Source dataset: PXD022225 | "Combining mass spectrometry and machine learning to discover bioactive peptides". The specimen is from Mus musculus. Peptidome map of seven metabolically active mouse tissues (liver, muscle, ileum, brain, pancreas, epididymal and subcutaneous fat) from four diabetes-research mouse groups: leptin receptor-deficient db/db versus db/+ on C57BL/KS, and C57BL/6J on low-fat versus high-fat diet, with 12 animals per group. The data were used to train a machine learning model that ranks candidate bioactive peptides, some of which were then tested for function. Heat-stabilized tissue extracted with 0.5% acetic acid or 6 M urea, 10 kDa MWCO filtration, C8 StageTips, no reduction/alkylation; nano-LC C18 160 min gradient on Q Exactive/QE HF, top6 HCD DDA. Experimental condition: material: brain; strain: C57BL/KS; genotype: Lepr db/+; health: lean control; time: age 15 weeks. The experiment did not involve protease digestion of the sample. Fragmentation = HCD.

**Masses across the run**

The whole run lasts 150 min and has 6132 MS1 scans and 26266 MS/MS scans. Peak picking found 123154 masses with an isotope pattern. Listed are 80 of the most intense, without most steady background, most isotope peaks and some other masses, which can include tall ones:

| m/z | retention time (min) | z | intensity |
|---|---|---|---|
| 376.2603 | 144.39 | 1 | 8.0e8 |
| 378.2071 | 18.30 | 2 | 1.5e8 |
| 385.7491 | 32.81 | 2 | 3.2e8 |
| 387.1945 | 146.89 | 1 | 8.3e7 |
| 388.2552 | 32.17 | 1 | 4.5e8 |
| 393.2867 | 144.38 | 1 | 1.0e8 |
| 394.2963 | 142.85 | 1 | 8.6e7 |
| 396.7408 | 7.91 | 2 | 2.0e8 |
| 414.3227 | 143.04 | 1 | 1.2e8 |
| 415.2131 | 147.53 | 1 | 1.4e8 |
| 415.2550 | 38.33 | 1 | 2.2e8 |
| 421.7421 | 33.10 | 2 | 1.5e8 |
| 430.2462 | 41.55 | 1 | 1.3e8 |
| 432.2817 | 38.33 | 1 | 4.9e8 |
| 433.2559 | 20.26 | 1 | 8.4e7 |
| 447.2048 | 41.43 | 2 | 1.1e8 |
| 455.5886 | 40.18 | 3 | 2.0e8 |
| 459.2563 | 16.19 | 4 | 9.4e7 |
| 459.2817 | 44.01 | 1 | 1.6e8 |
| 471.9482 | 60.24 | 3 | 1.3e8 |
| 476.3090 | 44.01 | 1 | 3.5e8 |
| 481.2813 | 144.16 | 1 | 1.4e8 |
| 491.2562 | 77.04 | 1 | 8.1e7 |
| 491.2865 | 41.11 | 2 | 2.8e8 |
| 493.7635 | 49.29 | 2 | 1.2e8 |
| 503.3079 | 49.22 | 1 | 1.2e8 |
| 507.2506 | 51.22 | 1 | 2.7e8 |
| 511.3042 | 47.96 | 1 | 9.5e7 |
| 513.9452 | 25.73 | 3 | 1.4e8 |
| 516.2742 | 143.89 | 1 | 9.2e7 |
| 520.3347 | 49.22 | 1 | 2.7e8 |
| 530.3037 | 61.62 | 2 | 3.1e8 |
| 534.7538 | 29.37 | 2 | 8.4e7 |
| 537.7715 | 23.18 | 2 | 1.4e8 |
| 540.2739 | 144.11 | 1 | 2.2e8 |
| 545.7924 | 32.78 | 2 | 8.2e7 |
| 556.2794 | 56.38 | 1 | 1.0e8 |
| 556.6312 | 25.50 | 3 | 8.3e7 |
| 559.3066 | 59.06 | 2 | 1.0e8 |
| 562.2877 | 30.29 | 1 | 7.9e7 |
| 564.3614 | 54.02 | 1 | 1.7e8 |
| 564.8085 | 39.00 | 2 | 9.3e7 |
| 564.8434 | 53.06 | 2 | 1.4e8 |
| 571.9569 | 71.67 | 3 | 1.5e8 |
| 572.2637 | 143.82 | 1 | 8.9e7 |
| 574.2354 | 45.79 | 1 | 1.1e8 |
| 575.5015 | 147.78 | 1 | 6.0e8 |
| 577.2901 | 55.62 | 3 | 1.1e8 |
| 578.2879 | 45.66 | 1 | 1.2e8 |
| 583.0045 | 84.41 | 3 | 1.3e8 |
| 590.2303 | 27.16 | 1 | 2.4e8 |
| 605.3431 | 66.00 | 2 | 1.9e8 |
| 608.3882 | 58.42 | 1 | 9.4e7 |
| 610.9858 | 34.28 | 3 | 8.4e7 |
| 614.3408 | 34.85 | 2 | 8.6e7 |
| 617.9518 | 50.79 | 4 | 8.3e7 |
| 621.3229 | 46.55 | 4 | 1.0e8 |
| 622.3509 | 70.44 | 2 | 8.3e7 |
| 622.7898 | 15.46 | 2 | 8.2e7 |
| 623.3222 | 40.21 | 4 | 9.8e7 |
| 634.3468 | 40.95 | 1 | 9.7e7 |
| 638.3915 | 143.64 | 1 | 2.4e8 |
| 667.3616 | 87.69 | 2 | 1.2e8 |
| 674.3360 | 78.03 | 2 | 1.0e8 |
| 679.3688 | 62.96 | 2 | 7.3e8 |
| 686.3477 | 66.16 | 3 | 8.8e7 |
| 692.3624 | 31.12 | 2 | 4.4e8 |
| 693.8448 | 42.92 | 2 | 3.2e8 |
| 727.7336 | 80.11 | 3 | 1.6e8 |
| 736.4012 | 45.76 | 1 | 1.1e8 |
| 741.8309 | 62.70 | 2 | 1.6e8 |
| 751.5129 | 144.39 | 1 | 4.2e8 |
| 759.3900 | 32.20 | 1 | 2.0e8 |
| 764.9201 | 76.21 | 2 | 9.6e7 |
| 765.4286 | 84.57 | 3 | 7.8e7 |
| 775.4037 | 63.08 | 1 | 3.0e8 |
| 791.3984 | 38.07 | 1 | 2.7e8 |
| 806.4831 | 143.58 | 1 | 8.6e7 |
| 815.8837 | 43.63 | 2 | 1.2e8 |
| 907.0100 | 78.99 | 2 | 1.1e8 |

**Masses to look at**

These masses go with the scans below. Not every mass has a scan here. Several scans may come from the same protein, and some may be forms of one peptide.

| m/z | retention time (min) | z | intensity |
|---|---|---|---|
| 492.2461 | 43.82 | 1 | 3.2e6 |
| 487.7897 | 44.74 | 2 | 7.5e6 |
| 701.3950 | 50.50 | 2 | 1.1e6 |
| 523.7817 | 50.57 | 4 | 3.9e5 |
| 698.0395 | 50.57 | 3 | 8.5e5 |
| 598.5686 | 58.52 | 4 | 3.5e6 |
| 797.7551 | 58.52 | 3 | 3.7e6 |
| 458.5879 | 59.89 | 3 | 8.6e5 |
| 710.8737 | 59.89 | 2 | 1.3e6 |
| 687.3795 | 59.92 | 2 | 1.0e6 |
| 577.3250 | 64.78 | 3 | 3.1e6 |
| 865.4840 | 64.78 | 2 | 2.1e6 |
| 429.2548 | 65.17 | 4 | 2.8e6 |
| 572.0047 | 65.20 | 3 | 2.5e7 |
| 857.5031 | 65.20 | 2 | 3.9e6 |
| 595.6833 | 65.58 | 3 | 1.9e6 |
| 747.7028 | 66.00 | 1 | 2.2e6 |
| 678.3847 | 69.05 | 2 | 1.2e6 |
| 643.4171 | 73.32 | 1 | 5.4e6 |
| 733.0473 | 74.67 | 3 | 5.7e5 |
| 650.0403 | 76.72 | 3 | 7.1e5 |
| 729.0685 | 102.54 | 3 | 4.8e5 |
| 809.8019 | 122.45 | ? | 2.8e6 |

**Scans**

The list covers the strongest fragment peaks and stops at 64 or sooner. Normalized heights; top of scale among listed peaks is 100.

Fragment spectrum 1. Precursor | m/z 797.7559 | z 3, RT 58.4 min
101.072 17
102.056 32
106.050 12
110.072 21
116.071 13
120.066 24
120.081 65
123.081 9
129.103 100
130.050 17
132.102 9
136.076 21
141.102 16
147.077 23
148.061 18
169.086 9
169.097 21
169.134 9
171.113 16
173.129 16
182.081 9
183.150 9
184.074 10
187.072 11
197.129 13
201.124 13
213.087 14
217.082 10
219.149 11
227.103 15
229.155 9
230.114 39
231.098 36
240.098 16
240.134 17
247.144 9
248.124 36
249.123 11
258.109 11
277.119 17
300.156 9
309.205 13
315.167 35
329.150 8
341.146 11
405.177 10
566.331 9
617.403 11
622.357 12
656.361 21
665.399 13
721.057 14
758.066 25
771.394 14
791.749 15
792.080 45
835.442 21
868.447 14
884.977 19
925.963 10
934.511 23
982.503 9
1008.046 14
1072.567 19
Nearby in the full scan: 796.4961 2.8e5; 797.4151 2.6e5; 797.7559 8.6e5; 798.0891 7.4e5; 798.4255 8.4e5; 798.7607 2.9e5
Matched peaks:
ion	m/z
imm(Q)	101.07
y1-H2O+	102.06
y1+	120.07
imm(F)	120.08
b2+	171.11
int GE	187.07
int VF-CO	219.15
y2-H2O+	230.11
y2-NH3+	231.10
int EQ-H2O	240.10
int VF	247.14
y2+	248.12
int FE-CO	249.12
int EQ	258.11
int FE	277.12
b3+	300.16
int GEK	315.17
int FEQ	405.18
b6+	656.36
b14++	771.39
p-H2O+++	791.75
p-NH3+++	792.08
b15++	835.44
y15++	868.45
b16++	884.98
y16++	925.96
b17++	934.51
y17++	982.50
b18++	1008.05
b19++	1072.57
Interpretation: IGEKLDEREAGITEKVVFEQT
Probability: 99%

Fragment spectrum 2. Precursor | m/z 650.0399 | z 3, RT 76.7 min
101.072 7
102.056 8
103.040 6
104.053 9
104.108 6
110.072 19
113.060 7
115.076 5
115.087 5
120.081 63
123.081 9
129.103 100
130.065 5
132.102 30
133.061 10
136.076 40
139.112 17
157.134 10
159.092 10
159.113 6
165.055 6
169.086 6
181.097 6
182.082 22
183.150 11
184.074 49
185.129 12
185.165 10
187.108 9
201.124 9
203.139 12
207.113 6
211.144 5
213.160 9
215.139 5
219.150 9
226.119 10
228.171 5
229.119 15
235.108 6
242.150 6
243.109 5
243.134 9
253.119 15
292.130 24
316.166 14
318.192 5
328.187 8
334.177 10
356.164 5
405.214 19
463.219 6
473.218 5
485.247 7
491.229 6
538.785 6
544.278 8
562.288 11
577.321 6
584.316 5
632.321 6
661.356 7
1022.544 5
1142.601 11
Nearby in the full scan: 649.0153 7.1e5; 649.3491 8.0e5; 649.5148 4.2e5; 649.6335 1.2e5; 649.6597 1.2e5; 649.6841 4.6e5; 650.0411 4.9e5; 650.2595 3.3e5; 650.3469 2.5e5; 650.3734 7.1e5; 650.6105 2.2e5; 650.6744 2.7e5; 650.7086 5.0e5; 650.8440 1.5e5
Matched peaks:
ion	m/z
imm(Y)	136.08
imm(W)	159.09
y1+	182.08
b2-NH3+	211.14
b2+	228.17
y2-H2O+	235.11
y2+	253.12
Interpretation: KVIADNVKDWSKVVLAY
Probability: 60%
Not ruled out: none of these, probability 40%

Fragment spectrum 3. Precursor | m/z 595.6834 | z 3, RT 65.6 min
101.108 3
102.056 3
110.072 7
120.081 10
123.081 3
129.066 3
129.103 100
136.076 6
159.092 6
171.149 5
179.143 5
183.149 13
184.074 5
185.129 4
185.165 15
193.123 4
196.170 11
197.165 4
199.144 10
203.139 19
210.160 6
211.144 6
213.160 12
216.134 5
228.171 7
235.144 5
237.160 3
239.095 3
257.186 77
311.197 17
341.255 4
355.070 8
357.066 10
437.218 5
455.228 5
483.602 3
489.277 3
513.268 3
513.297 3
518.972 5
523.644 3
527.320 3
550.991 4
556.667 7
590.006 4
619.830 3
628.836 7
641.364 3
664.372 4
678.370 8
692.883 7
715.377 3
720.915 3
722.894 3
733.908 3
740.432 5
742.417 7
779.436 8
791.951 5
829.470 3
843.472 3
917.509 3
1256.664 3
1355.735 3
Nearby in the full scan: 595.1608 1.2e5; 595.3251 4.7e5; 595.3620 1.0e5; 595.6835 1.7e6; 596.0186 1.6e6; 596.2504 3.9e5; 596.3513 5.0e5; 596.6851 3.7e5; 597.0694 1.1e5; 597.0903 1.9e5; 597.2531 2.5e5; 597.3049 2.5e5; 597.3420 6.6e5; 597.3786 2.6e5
Matched peaks:
ion	m/z
a1+	101.11
imm(W)	159.09
y2-H2O+	185.13
y2+	203.14
b2-H2O+	210.16
b2-NH3+	211.14
b2+	228.17
b3+	341.26
b5+	527.32
p-NH3+++	590.01
b11-H2O++	619.83
b11++	628.84
b6+	641.36
y12-H2O++	678.37
b12++	692.88
y13++	722.89
b13-NH3++	733.91
b7+	740.43
b13++	742.42
y14++	779.44
b14++	791.95
y8+	917.51
b11+	1256.66
y12-H2O+	1355.74
Interpretation: KVIADNVKDWSKVVLA
Probability: 99%

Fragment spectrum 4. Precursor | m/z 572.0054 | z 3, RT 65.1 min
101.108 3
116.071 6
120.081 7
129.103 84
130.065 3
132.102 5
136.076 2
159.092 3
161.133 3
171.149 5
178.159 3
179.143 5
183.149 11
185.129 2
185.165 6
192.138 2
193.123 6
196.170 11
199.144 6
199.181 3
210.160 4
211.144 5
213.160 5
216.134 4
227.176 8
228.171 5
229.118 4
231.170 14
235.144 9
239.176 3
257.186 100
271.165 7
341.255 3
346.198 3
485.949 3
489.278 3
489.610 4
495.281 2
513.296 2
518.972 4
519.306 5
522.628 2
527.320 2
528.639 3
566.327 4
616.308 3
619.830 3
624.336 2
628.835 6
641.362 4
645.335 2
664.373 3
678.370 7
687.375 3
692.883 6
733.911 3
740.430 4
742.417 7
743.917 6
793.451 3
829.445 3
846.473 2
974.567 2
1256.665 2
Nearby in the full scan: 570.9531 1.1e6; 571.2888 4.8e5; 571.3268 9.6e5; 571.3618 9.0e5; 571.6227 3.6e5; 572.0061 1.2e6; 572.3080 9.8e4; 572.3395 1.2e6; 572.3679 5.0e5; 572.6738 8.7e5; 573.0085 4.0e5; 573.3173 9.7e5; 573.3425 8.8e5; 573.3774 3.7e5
Relative to scan 3, the neutral mass is about 71.03 Da lighter. Shared peaks include that scan's b3+, b5+, b6+, b7+, b11+, b11++, b12++ and b13++. Moved by the same mass, divided by the ion's charge: scan 3's y2+ to 132.10 (y1+ here), y8+ to 846.47 (y7+ here), y13++ to 687.38 (y12++ here), y14++ to 743.92 (y13++ here).
Matched peaks:
ion	m/z
a1+	101.11
y1+	132.10
imm(W)	159.09
b2-H2O+	210.16
b2-NH3+	211.14
y2-H2O+	213.16
b2+	228.17
y2+	231.17
b3+	341.26
b5+	527.32
p-NH3+++	566.33
b11-H2O++	619.83
b6-NH3+	624.34
b11++	628.84
b6+	641.36
y12-H2O++	678.37
y12++	687.38
b12++	692.88
b13-NH3++	733.91
b7+	740.43
b13++	742.42
y13++	743.92
y14++	793.45
y7-NH3+	829.45
y7+	846.47
y8+	974.57
b11+	1256.67
Interpretation: KVIADNVKDWSKVVL
Probability: 99%

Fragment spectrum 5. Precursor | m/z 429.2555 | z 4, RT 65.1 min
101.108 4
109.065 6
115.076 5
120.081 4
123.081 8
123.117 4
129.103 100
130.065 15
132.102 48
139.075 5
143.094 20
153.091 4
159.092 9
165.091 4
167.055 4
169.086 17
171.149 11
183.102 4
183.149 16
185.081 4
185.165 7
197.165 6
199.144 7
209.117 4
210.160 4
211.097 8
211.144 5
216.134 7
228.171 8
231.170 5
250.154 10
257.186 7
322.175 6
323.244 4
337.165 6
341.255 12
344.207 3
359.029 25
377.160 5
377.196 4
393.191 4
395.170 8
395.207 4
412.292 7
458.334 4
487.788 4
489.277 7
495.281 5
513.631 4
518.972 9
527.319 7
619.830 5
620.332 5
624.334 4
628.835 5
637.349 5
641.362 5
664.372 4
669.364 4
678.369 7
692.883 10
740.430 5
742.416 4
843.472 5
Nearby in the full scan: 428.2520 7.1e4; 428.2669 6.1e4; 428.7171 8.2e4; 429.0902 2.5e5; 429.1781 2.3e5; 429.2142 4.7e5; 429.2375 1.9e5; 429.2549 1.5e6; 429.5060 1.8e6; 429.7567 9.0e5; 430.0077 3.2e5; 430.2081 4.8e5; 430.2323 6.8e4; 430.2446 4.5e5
The same neutral mass as scan 4, at another charge and at about the same time. Shared peaks include scan 4's b5+, b6+, b7+, b11++, b12++, b13++, y1+ and y2+.
Matched peaks:
ion	m/z
a1+	101.11
y1+	132.10
imm(W)	159.09
b2-H2O+	210.16
b2-NH3+	211.14
b2+	228.17
y2+	231.17
b3-H2O+	323.24
b3+	341.26
b4+	412.29
y4+	458.33
y8++	487.79
b13+++	495.28
b5+	527.32
b11-H2O++	619.83
b11-H2O++ isotope	620.33
b6-NH3+	624.33
b11++	628.84
b6+	641.36
y12-H2O++	678.37
b12++	692.88
b7+	740.43
b13++	742.42
Interpretation: KVIADNVKDWSKVVL
Probability: 99%

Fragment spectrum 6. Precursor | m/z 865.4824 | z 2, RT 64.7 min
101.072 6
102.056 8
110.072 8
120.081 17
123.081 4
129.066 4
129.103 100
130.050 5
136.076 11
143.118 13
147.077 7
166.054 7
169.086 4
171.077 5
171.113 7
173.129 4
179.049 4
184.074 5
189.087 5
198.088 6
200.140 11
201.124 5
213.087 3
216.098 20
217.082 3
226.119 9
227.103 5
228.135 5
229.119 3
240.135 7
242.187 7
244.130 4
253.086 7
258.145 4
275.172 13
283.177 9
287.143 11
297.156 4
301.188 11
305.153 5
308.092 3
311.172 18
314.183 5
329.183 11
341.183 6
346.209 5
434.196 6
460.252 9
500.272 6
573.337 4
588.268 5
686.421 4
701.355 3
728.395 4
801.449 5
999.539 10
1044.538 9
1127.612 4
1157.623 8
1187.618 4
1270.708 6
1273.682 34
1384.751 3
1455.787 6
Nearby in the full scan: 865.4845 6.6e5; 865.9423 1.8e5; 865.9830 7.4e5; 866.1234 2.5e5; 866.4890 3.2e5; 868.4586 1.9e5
Matched peaks:
ion	m/z
a2+	101.07
imm(E)	102.06
imm(F)	120.08
b2+	129.07
y1-NH3+	130.05
y1+	147.08
b3-H2O+	198.09
b3+	216.10
y2-NH3+	258.15
y2+	275.17
a4+	301.19
b4-H2O+	311.17
int NAK	314.18
b4+	329.18
y3+	346.21
y4+	460.25
y5+	573.34
int PEFVD	588.27
y6+	686.42
int PEFVDI	701.36
b14++	728.40
y7+	801.45
b10+	1044.54
b11+	1157.62
b12+	1270.71
y11+	1273.68
b13+	1384.75
b14+	1455.79
Interpretation: GASLKPEFVDIINAKQ
Probability: 99%

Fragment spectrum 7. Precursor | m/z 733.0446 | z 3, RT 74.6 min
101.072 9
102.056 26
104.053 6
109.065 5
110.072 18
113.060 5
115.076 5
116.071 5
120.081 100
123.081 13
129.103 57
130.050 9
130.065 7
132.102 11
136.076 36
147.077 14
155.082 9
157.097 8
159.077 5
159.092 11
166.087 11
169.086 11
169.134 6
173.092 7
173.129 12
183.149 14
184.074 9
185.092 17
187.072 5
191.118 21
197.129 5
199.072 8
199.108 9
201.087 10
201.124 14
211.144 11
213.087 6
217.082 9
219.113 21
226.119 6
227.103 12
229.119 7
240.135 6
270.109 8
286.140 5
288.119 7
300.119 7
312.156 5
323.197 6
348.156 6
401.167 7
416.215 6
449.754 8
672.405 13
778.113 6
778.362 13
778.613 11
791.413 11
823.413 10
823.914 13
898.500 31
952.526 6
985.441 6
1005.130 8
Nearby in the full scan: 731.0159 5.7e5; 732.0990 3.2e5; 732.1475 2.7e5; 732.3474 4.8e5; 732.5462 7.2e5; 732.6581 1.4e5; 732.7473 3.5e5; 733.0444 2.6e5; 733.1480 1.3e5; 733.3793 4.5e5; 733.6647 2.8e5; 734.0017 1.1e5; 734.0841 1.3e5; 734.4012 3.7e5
Matched peaks:
ion	m/z
imm(E)	102.06
y1+	132.10
a2+	157.10
b2+	185.09
y2-H2O+	201.12
b3+	286.14
b4+	401.17
y8++	449.75
y6+	672.41
y8+	898.50
Interpretation: (+42.01)-AATDLERVSNAEPEPRSLSL
Probability: 90%

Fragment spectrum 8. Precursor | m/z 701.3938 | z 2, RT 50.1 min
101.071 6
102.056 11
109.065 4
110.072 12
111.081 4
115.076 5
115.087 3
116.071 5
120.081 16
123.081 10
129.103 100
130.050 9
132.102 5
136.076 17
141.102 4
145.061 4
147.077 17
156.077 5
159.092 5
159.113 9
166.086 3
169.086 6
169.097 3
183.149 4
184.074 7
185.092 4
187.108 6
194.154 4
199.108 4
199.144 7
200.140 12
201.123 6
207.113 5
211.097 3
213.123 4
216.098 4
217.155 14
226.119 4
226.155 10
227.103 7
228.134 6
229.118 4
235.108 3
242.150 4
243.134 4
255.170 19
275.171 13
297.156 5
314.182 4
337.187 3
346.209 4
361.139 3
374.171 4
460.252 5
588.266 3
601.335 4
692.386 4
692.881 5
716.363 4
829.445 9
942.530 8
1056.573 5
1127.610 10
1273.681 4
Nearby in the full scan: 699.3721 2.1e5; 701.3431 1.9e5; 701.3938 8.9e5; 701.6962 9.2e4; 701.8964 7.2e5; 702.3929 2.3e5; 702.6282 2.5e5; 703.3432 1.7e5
Compared with scan 6, the neutral mass is about 328.18 Da lighter. Recurring here: that scan's y1+, y2+, y3+, y4+ and y11+. Moved by the same mass: that scan's b10+ to 716.36 (b6+ here), b11+ to 829.45 (b7+ here), b12+ to 942.53 (b8+ here), b13+ to 1056.57 (b9+ here), b14+ to 1127.61 (b10+ here).
Matched peaks:
ion	m/z
imm(Q)	101.07
imm(E)	102.06
imm(F)	120.08
y1-NH3+	130.05
y1+	147.08
b2+	226.16
y2+	275.17
int NAK	314.18
b3-H2O+	337.19
y3+	346.21
int PEF	374.17
y4+	460.25
int PEFVD	588.27
b5+	601.34
p-H2O++	692.39
p-NH3++	692.88
b6+	716.36
b7+	829.45
b8+	942.53
b9+	1056.57
b10+	1127.61
y11+	1273.68
Interpretation: KPEFVDIINAKQ
Probability: 99%

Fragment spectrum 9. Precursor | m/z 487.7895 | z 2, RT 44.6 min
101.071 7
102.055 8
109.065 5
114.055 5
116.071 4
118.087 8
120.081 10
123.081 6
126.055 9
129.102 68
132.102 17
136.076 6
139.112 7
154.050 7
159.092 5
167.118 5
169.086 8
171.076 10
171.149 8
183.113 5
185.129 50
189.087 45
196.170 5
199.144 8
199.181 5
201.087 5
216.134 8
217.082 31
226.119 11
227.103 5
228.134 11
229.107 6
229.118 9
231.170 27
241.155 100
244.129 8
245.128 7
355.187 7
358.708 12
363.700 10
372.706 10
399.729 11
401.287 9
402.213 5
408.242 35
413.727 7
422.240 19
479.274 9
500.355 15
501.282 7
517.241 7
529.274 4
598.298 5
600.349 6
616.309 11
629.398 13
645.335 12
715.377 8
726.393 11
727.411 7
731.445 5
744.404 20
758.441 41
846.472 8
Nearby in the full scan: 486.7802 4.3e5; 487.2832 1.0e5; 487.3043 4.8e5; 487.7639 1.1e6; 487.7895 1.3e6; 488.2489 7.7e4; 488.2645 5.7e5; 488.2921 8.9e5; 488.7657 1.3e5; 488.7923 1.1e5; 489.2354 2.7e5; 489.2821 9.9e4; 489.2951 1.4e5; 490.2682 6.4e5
Compared with scan 5, the neutral mass is about 739.43 Da lighter. Shared peaks include scan 5's y1+ and y2+. Moved by the same mass, divided by the ion's charge: scan 5's b13++ to 372.71 (b6++ here).
Matched peaks:
ion	m/z
y1+	132.10
imm(W)	159.09
a2+	216.13
b2-H2O+	226.12
b2-NH3+	227.10
y2+	231.17
b2+	244.13
b6-H2O++	363.70
b6++	372.71
a3+	402.21
b7-NH3++	413.73
b7++	422.24
p-NH3++	479.27
int WSKV	501.28
b4+	517.24
b5+	645.34
b6-H2O+	726.39
y6+	731.45
b6+	744.40
y7+	846.47
Interpretation: KDWSKVVL
Probability: 99%

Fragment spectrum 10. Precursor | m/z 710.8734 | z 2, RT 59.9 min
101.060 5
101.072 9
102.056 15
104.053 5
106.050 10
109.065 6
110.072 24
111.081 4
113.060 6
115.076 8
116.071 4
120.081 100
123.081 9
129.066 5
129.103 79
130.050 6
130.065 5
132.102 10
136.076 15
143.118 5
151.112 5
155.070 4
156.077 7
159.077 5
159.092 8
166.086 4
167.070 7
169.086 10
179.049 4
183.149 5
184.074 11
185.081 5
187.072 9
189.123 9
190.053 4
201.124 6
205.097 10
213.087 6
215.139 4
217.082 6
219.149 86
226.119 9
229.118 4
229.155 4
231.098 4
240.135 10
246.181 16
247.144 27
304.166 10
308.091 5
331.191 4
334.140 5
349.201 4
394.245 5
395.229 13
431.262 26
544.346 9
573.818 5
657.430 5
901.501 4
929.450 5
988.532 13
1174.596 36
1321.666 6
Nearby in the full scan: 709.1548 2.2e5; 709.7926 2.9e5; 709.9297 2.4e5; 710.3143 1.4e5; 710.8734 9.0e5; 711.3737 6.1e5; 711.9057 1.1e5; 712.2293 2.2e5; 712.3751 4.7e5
Matched peaks:
ion	m/z
imm(Q)	101.07
imm(E)	102.06
imm(F)	120.08
int GE-CO	159.08
int GE	187.07
int FG	205.10
int ES	217.08
a2+	219.15
y2-NH3+	229.16
y2+	246.18
b2+	247.14
b3+	304.17
int FGE	334.14
y4+	431.26
y5+	544.35
y6+	657.43
y8+	901.50
y9+	988.53
y11+	1174.60
y12+	1321.67
Interpretation: VFGESDELIGQKV
Probability: 99%

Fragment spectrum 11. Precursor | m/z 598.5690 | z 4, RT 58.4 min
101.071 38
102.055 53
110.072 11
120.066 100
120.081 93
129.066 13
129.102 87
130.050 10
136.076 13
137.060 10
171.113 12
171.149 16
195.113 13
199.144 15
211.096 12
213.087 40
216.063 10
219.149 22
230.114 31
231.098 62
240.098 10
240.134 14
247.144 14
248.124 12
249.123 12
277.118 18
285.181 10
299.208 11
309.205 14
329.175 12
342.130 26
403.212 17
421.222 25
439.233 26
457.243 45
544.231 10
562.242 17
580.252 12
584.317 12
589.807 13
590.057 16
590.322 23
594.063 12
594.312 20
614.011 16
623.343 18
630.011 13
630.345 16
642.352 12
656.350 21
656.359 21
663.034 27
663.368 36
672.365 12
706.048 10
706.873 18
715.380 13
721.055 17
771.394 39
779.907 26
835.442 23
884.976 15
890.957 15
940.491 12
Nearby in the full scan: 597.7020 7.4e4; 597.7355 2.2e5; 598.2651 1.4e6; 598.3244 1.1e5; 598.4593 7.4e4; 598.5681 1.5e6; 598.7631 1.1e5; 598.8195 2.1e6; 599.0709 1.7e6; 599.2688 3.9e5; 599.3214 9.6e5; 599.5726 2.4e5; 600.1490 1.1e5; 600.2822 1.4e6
Same neutral mass as scan 1, in a different charge state and at about the same time. Recurring here: scan 1's b2+, b6+, b14++, b15++, b16++, y1+ and y2+.
Matched peaks:
ion	m/z
imm(Q)	101.07
y1-H2O+	102.06
y1+	120.07
imm(F)	120.08
int AG	129.07
b2+	171.11
int VV-CO	171.15
int VV	199.14
int VF-CO	219.15
y2-H2O+	230.11
y2-NH3+	231.10
int VF	247.14
y2+	248.12
int FE-CO	249.12
int FE	277.12
b16+++	590.32
p-H2O++++	594.06
p-NH3++++	594.31
b17+++	623.34
b12++	656.35
b6+	656.36
b18+++	672.37
b13++	706.87
b19+++	715.38
b14++	771.39
b15++	835.44
b16++	884.98
Interpretation: IGEKLDEREAGITEKVVFEQT
Probability: 99%

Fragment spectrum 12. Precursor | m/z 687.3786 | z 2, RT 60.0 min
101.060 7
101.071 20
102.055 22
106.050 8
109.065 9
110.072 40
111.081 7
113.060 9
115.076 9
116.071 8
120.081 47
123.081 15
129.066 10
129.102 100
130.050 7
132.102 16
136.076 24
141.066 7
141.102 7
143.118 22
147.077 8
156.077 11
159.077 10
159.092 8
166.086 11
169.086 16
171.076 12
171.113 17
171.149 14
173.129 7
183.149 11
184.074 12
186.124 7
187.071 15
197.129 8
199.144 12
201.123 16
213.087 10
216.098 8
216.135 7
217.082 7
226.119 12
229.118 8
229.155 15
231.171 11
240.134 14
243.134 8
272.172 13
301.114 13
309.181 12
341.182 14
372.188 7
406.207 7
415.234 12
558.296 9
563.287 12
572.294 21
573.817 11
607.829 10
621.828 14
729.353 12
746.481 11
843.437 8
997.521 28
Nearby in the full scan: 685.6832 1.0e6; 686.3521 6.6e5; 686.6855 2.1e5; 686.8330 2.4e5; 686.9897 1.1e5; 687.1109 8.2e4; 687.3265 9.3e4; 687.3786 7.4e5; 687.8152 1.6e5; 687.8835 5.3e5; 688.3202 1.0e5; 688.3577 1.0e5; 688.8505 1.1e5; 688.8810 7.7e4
Compared with scan 5, this peptide measures about 340.25 Da lighter. Shared peaks include scan 5's y1+ and y2+. Shifted by that mass, divided by the ion's charge: scan 5's b5+ to 187.07 (b2+ here), b6+ to 301.11 (b3+ here), b13++ to 572.29 (b10++ here).
Matched peaks:
ion	m/z
y1+	132.10
a2+	159.08
imm(W)	159.09
b2+	187.07
y2+	231.17
b3+	301.11
b10-H2O++	563.29
b10++	572.29
b11++	621.83
Interpretation: ADNVKDWSKVVL
Probability: 90%

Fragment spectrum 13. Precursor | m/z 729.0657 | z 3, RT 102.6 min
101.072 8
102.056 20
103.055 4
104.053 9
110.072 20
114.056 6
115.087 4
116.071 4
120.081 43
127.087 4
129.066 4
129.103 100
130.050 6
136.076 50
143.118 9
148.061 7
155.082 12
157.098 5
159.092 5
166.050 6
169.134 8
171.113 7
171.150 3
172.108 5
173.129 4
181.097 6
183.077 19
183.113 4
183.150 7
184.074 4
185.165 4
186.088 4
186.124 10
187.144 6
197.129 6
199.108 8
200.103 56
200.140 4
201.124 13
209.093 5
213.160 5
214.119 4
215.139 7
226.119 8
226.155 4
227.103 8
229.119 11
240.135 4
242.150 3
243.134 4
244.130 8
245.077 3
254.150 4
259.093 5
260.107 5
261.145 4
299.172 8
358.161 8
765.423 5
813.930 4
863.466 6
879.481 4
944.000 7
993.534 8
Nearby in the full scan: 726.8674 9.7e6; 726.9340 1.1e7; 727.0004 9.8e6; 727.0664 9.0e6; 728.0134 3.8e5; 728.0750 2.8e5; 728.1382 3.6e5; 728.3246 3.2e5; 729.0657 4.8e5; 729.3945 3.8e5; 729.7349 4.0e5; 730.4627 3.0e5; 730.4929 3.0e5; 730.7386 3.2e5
Matched peaks:
ion	m/z
imm(Q)	101.07
imm(E)	102.06
imm(M)	104.05
y1-H2O+	130.05
y1+	148.06
a2+	172.11
b2-NH3+	183.08
b2+	200.10
y2-H2O+	243.13
y2+	261.15
b3+	299.17
int VEE	358.16
y13++	765.42
y15++	879.48
y16++	944.00
y17++	993.53
Interpretation: AQVEEVVDIMRVNVDKVLE
Probability: 90%

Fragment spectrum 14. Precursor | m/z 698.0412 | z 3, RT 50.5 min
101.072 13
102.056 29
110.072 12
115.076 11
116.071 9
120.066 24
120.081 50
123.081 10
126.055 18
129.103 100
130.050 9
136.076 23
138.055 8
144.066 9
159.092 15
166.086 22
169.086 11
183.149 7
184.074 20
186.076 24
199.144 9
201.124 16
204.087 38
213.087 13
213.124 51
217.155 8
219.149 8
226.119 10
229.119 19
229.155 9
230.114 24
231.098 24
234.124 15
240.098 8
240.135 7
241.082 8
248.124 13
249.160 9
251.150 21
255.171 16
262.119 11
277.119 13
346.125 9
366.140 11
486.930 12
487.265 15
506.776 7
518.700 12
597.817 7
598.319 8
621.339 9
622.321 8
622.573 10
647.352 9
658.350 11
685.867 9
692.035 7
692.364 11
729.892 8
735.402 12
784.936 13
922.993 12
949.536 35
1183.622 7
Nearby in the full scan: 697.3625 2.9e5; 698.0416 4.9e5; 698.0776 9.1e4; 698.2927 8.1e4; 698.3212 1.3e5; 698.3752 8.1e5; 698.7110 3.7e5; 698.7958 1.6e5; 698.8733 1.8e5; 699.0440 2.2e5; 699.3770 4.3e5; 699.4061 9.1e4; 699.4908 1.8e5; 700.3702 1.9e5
Relative to scan 1, this peptide measures about 299.14 Da lighter. Shared peaks include scan 1's y1+ and y2+. Moved by the same mass, divided by the ion's charge: scan 1's b15++ to 685.87 (b12++ here), b16++ to 735.40 (b13++ here), b17++ to 784.94 (b14++ here), b19++ to 922.99 (b16++ here).
Matched peaks:
ion	m/z
imm(Q)	101.07
y1-H2O+	102.06
y1+	120.07
imm(F)	120.08
y2-H2O+	230.11
y2-NH3+	231.10
y2+	248.12
b9++	506.78
b12++	685.87
p-H2O+++	692.04
p-NH3+++	692.36
b13++	735.40
b14++	784.94
b16++	922.99
Interpretation: KLDEREAGITEKVVFEQT
Probability: 90%

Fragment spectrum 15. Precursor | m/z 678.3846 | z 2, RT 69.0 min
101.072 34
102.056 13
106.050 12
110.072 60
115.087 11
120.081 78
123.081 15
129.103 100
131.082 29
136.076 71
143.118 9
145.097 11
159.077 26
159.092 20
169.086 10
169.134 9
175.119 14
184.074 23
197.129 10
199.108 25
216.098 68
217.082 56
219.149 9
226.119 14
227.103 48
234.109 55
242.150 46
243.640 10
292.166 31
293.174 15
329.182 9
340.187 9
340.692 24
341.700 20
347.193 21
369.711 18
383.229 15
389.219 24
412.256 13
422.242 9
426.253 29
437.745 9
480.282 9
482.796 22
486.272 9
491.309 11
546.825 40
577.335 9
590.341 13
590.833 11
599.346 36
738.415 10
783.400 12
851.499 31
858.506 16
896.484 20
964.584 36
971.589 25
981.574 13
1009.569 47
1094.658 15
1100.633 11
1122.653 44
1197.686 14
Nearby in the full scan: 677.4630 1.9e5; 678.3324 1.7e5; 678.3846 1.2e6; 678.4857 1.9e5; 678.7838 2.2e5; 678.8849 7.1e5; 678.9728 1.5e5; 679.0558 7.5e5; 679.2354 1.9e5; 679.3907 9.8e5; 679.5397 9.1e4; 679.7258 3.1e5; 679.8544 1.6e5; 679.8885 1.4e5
Matched peaks:
ion	m/z
imm(Q)	101.07
imm(E)	102.06
y1+	106.05
a2+	131.08
b2+	159.08
y2-H2O+	216.10
y2-NH3+	217.08
y2+	234.11
y3-H2O+	329.18
int PEL	340.19
y3+	347.19
y10-H2O++	590.34
y10-NH3++	590.83
y10++	599.35
int PELERL	738.42
b7+	783.40
y7+	858.51
b8+	896.48
y8+	971.59
a9+	981.57
b9+	1009.57
a10+	1094.66
y9+	1100.63
b10+	1122.65
y10+	1197.69
Interpretation: ASPELERLIIQS
Probability: 99%

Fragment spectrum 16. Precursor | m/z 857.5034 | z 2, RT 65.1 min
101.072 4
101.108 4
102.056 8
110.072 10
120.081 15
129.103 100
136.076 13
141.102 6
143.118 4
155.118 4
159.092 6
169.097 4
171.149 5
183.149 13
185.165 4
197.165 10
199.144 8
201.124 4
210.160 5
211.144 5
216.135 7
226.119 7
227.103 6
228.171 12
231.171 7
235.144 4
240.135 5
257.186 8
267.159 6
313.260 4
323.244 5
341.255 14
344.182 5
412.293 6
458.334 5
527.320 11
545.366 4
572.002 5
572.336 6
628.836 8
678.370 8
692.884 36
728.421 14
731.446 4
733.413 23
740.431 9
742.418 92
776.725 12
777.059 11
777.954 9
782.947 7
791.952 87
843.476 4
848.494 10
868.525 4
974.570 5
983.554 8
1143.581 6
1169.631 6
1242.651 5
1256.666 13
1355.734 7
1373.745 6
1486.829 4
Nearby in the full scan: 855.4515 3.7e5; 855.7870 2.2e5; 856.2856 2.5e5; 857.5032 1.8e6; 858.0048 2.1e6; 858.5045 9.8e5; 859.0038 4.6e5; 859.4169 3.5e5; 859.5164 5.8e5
The same neutral mass as scan 5, at another charge and at about the same time. The peaks in common include that scan's b4+, b5+, b7+, b11++, b12++, b13++, y2+ and y4+.
Matched peaks:
ion	m/z
a1+	101.11
imm(W)	159.09
int VV-CO	171.15
int VV	199.14
b2-H2O+	210.16
b2-NH3+	211.14
int SK	216.14
b2+	228.17
y2+	231.17
a3+	313.26
b3-H2O+	323.24
b3+	341.26
b4+	412.29
y4+	458.33
b5+	527.32
y5+	545.37
b11++	628.84
y12-H2O++	678.37
b12++	692.88
y6+	731.45
b13-H2O++	733.41
b7+	740.43
b13++	742.42
b14-H2O++	782.95
b14++	791.95
p-H2O++	848.49
b8+	868.53
y8+	974.57
b9+	983.55
b10+	1169.63
b11+	1256.67
y12-H2O+	1355.73
y12+	1373.75
y13+	1486.83
Interpretation: KVIADNVKDWSKVVL
Probability: 99%

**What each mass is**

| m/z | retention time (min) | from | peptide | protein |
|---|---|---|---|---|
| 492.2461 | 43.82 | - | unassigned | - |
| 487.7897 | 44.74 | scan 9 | KDWSKVVL | Tpi1 |
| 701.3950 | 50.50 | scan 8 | KPEFVDIINAKQ | Tpi1 |
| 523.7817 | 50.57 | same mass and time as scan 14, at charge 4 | KLDEREAGITEKVVFEQT | Tpi1 |
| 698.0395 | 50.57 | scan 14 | KLDEREAGITEKVVFEQT | Tpi1 |
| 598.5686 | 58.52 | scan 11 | IGEKLDEREAGITEKVVFEQT | Tpi1 |
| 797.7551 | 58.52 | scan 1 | IGEKLDEREAGITEKVVFEQT | Tpi1 |
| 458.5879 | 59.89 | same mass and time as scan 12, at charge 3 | ADNVKDWSKVVL | Tpi1 |
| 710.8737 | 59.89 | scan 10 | VFGESDELIGQKV | Tpi1 |
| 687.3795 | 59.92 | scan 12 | ADNVKDWSKVVL | Tpi1 |
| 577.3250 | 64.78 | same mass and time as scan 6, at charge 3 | GASLKPEFVDIINAKQ | Tpi1 |
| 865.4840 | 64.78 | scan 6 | GASLKPEFVDIINAKQ | Tpi1 |
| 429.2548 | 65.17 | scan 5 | KVIADNVKDWSKVVL | Tpi1 |
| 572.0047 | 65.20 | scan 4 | KVIADNVKDWSKVVL | Tpi1 |
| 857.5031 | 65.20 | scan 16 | KVIADNVKDWSKVVL | Tpi1 |
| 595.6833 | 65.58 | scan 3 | KVIADNVKDWSKVVLA | Tpi1 |
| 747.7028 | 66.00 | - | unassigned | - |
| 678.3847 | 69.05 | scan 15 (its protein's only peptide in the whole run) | ASPELERLIIQS | Jund (or a close relative) (rests on one peptide) |
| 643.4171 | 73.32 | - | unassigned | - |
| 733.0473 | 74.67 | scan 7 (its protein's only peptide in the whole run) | (+42.01)-AATDLERVSNAEPEPRSLSL | Septin8 (rests on one peptide) |
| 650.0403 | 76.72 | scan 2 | KVIADNVKDWSKVVLAY (uncertain) | Tpi1, if the peptide is right |
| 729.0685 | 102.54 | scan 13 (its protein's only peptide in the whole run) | AQVEEVVDIMRVNVDKVLE | Vamp1 (rests on one peptide) |
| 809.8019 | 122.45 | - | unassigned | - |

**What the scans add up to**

- Scans 1, 3, 4, 5, 6, 8, 9, 10, 11, 12, 14 and 16: 9 peptides of Triosephosphate isomerase (Tpi1, P17751). These scans cover residues 102-114, 128-164 and 234-249 of its 249 residues. Scan 2 may belong here too.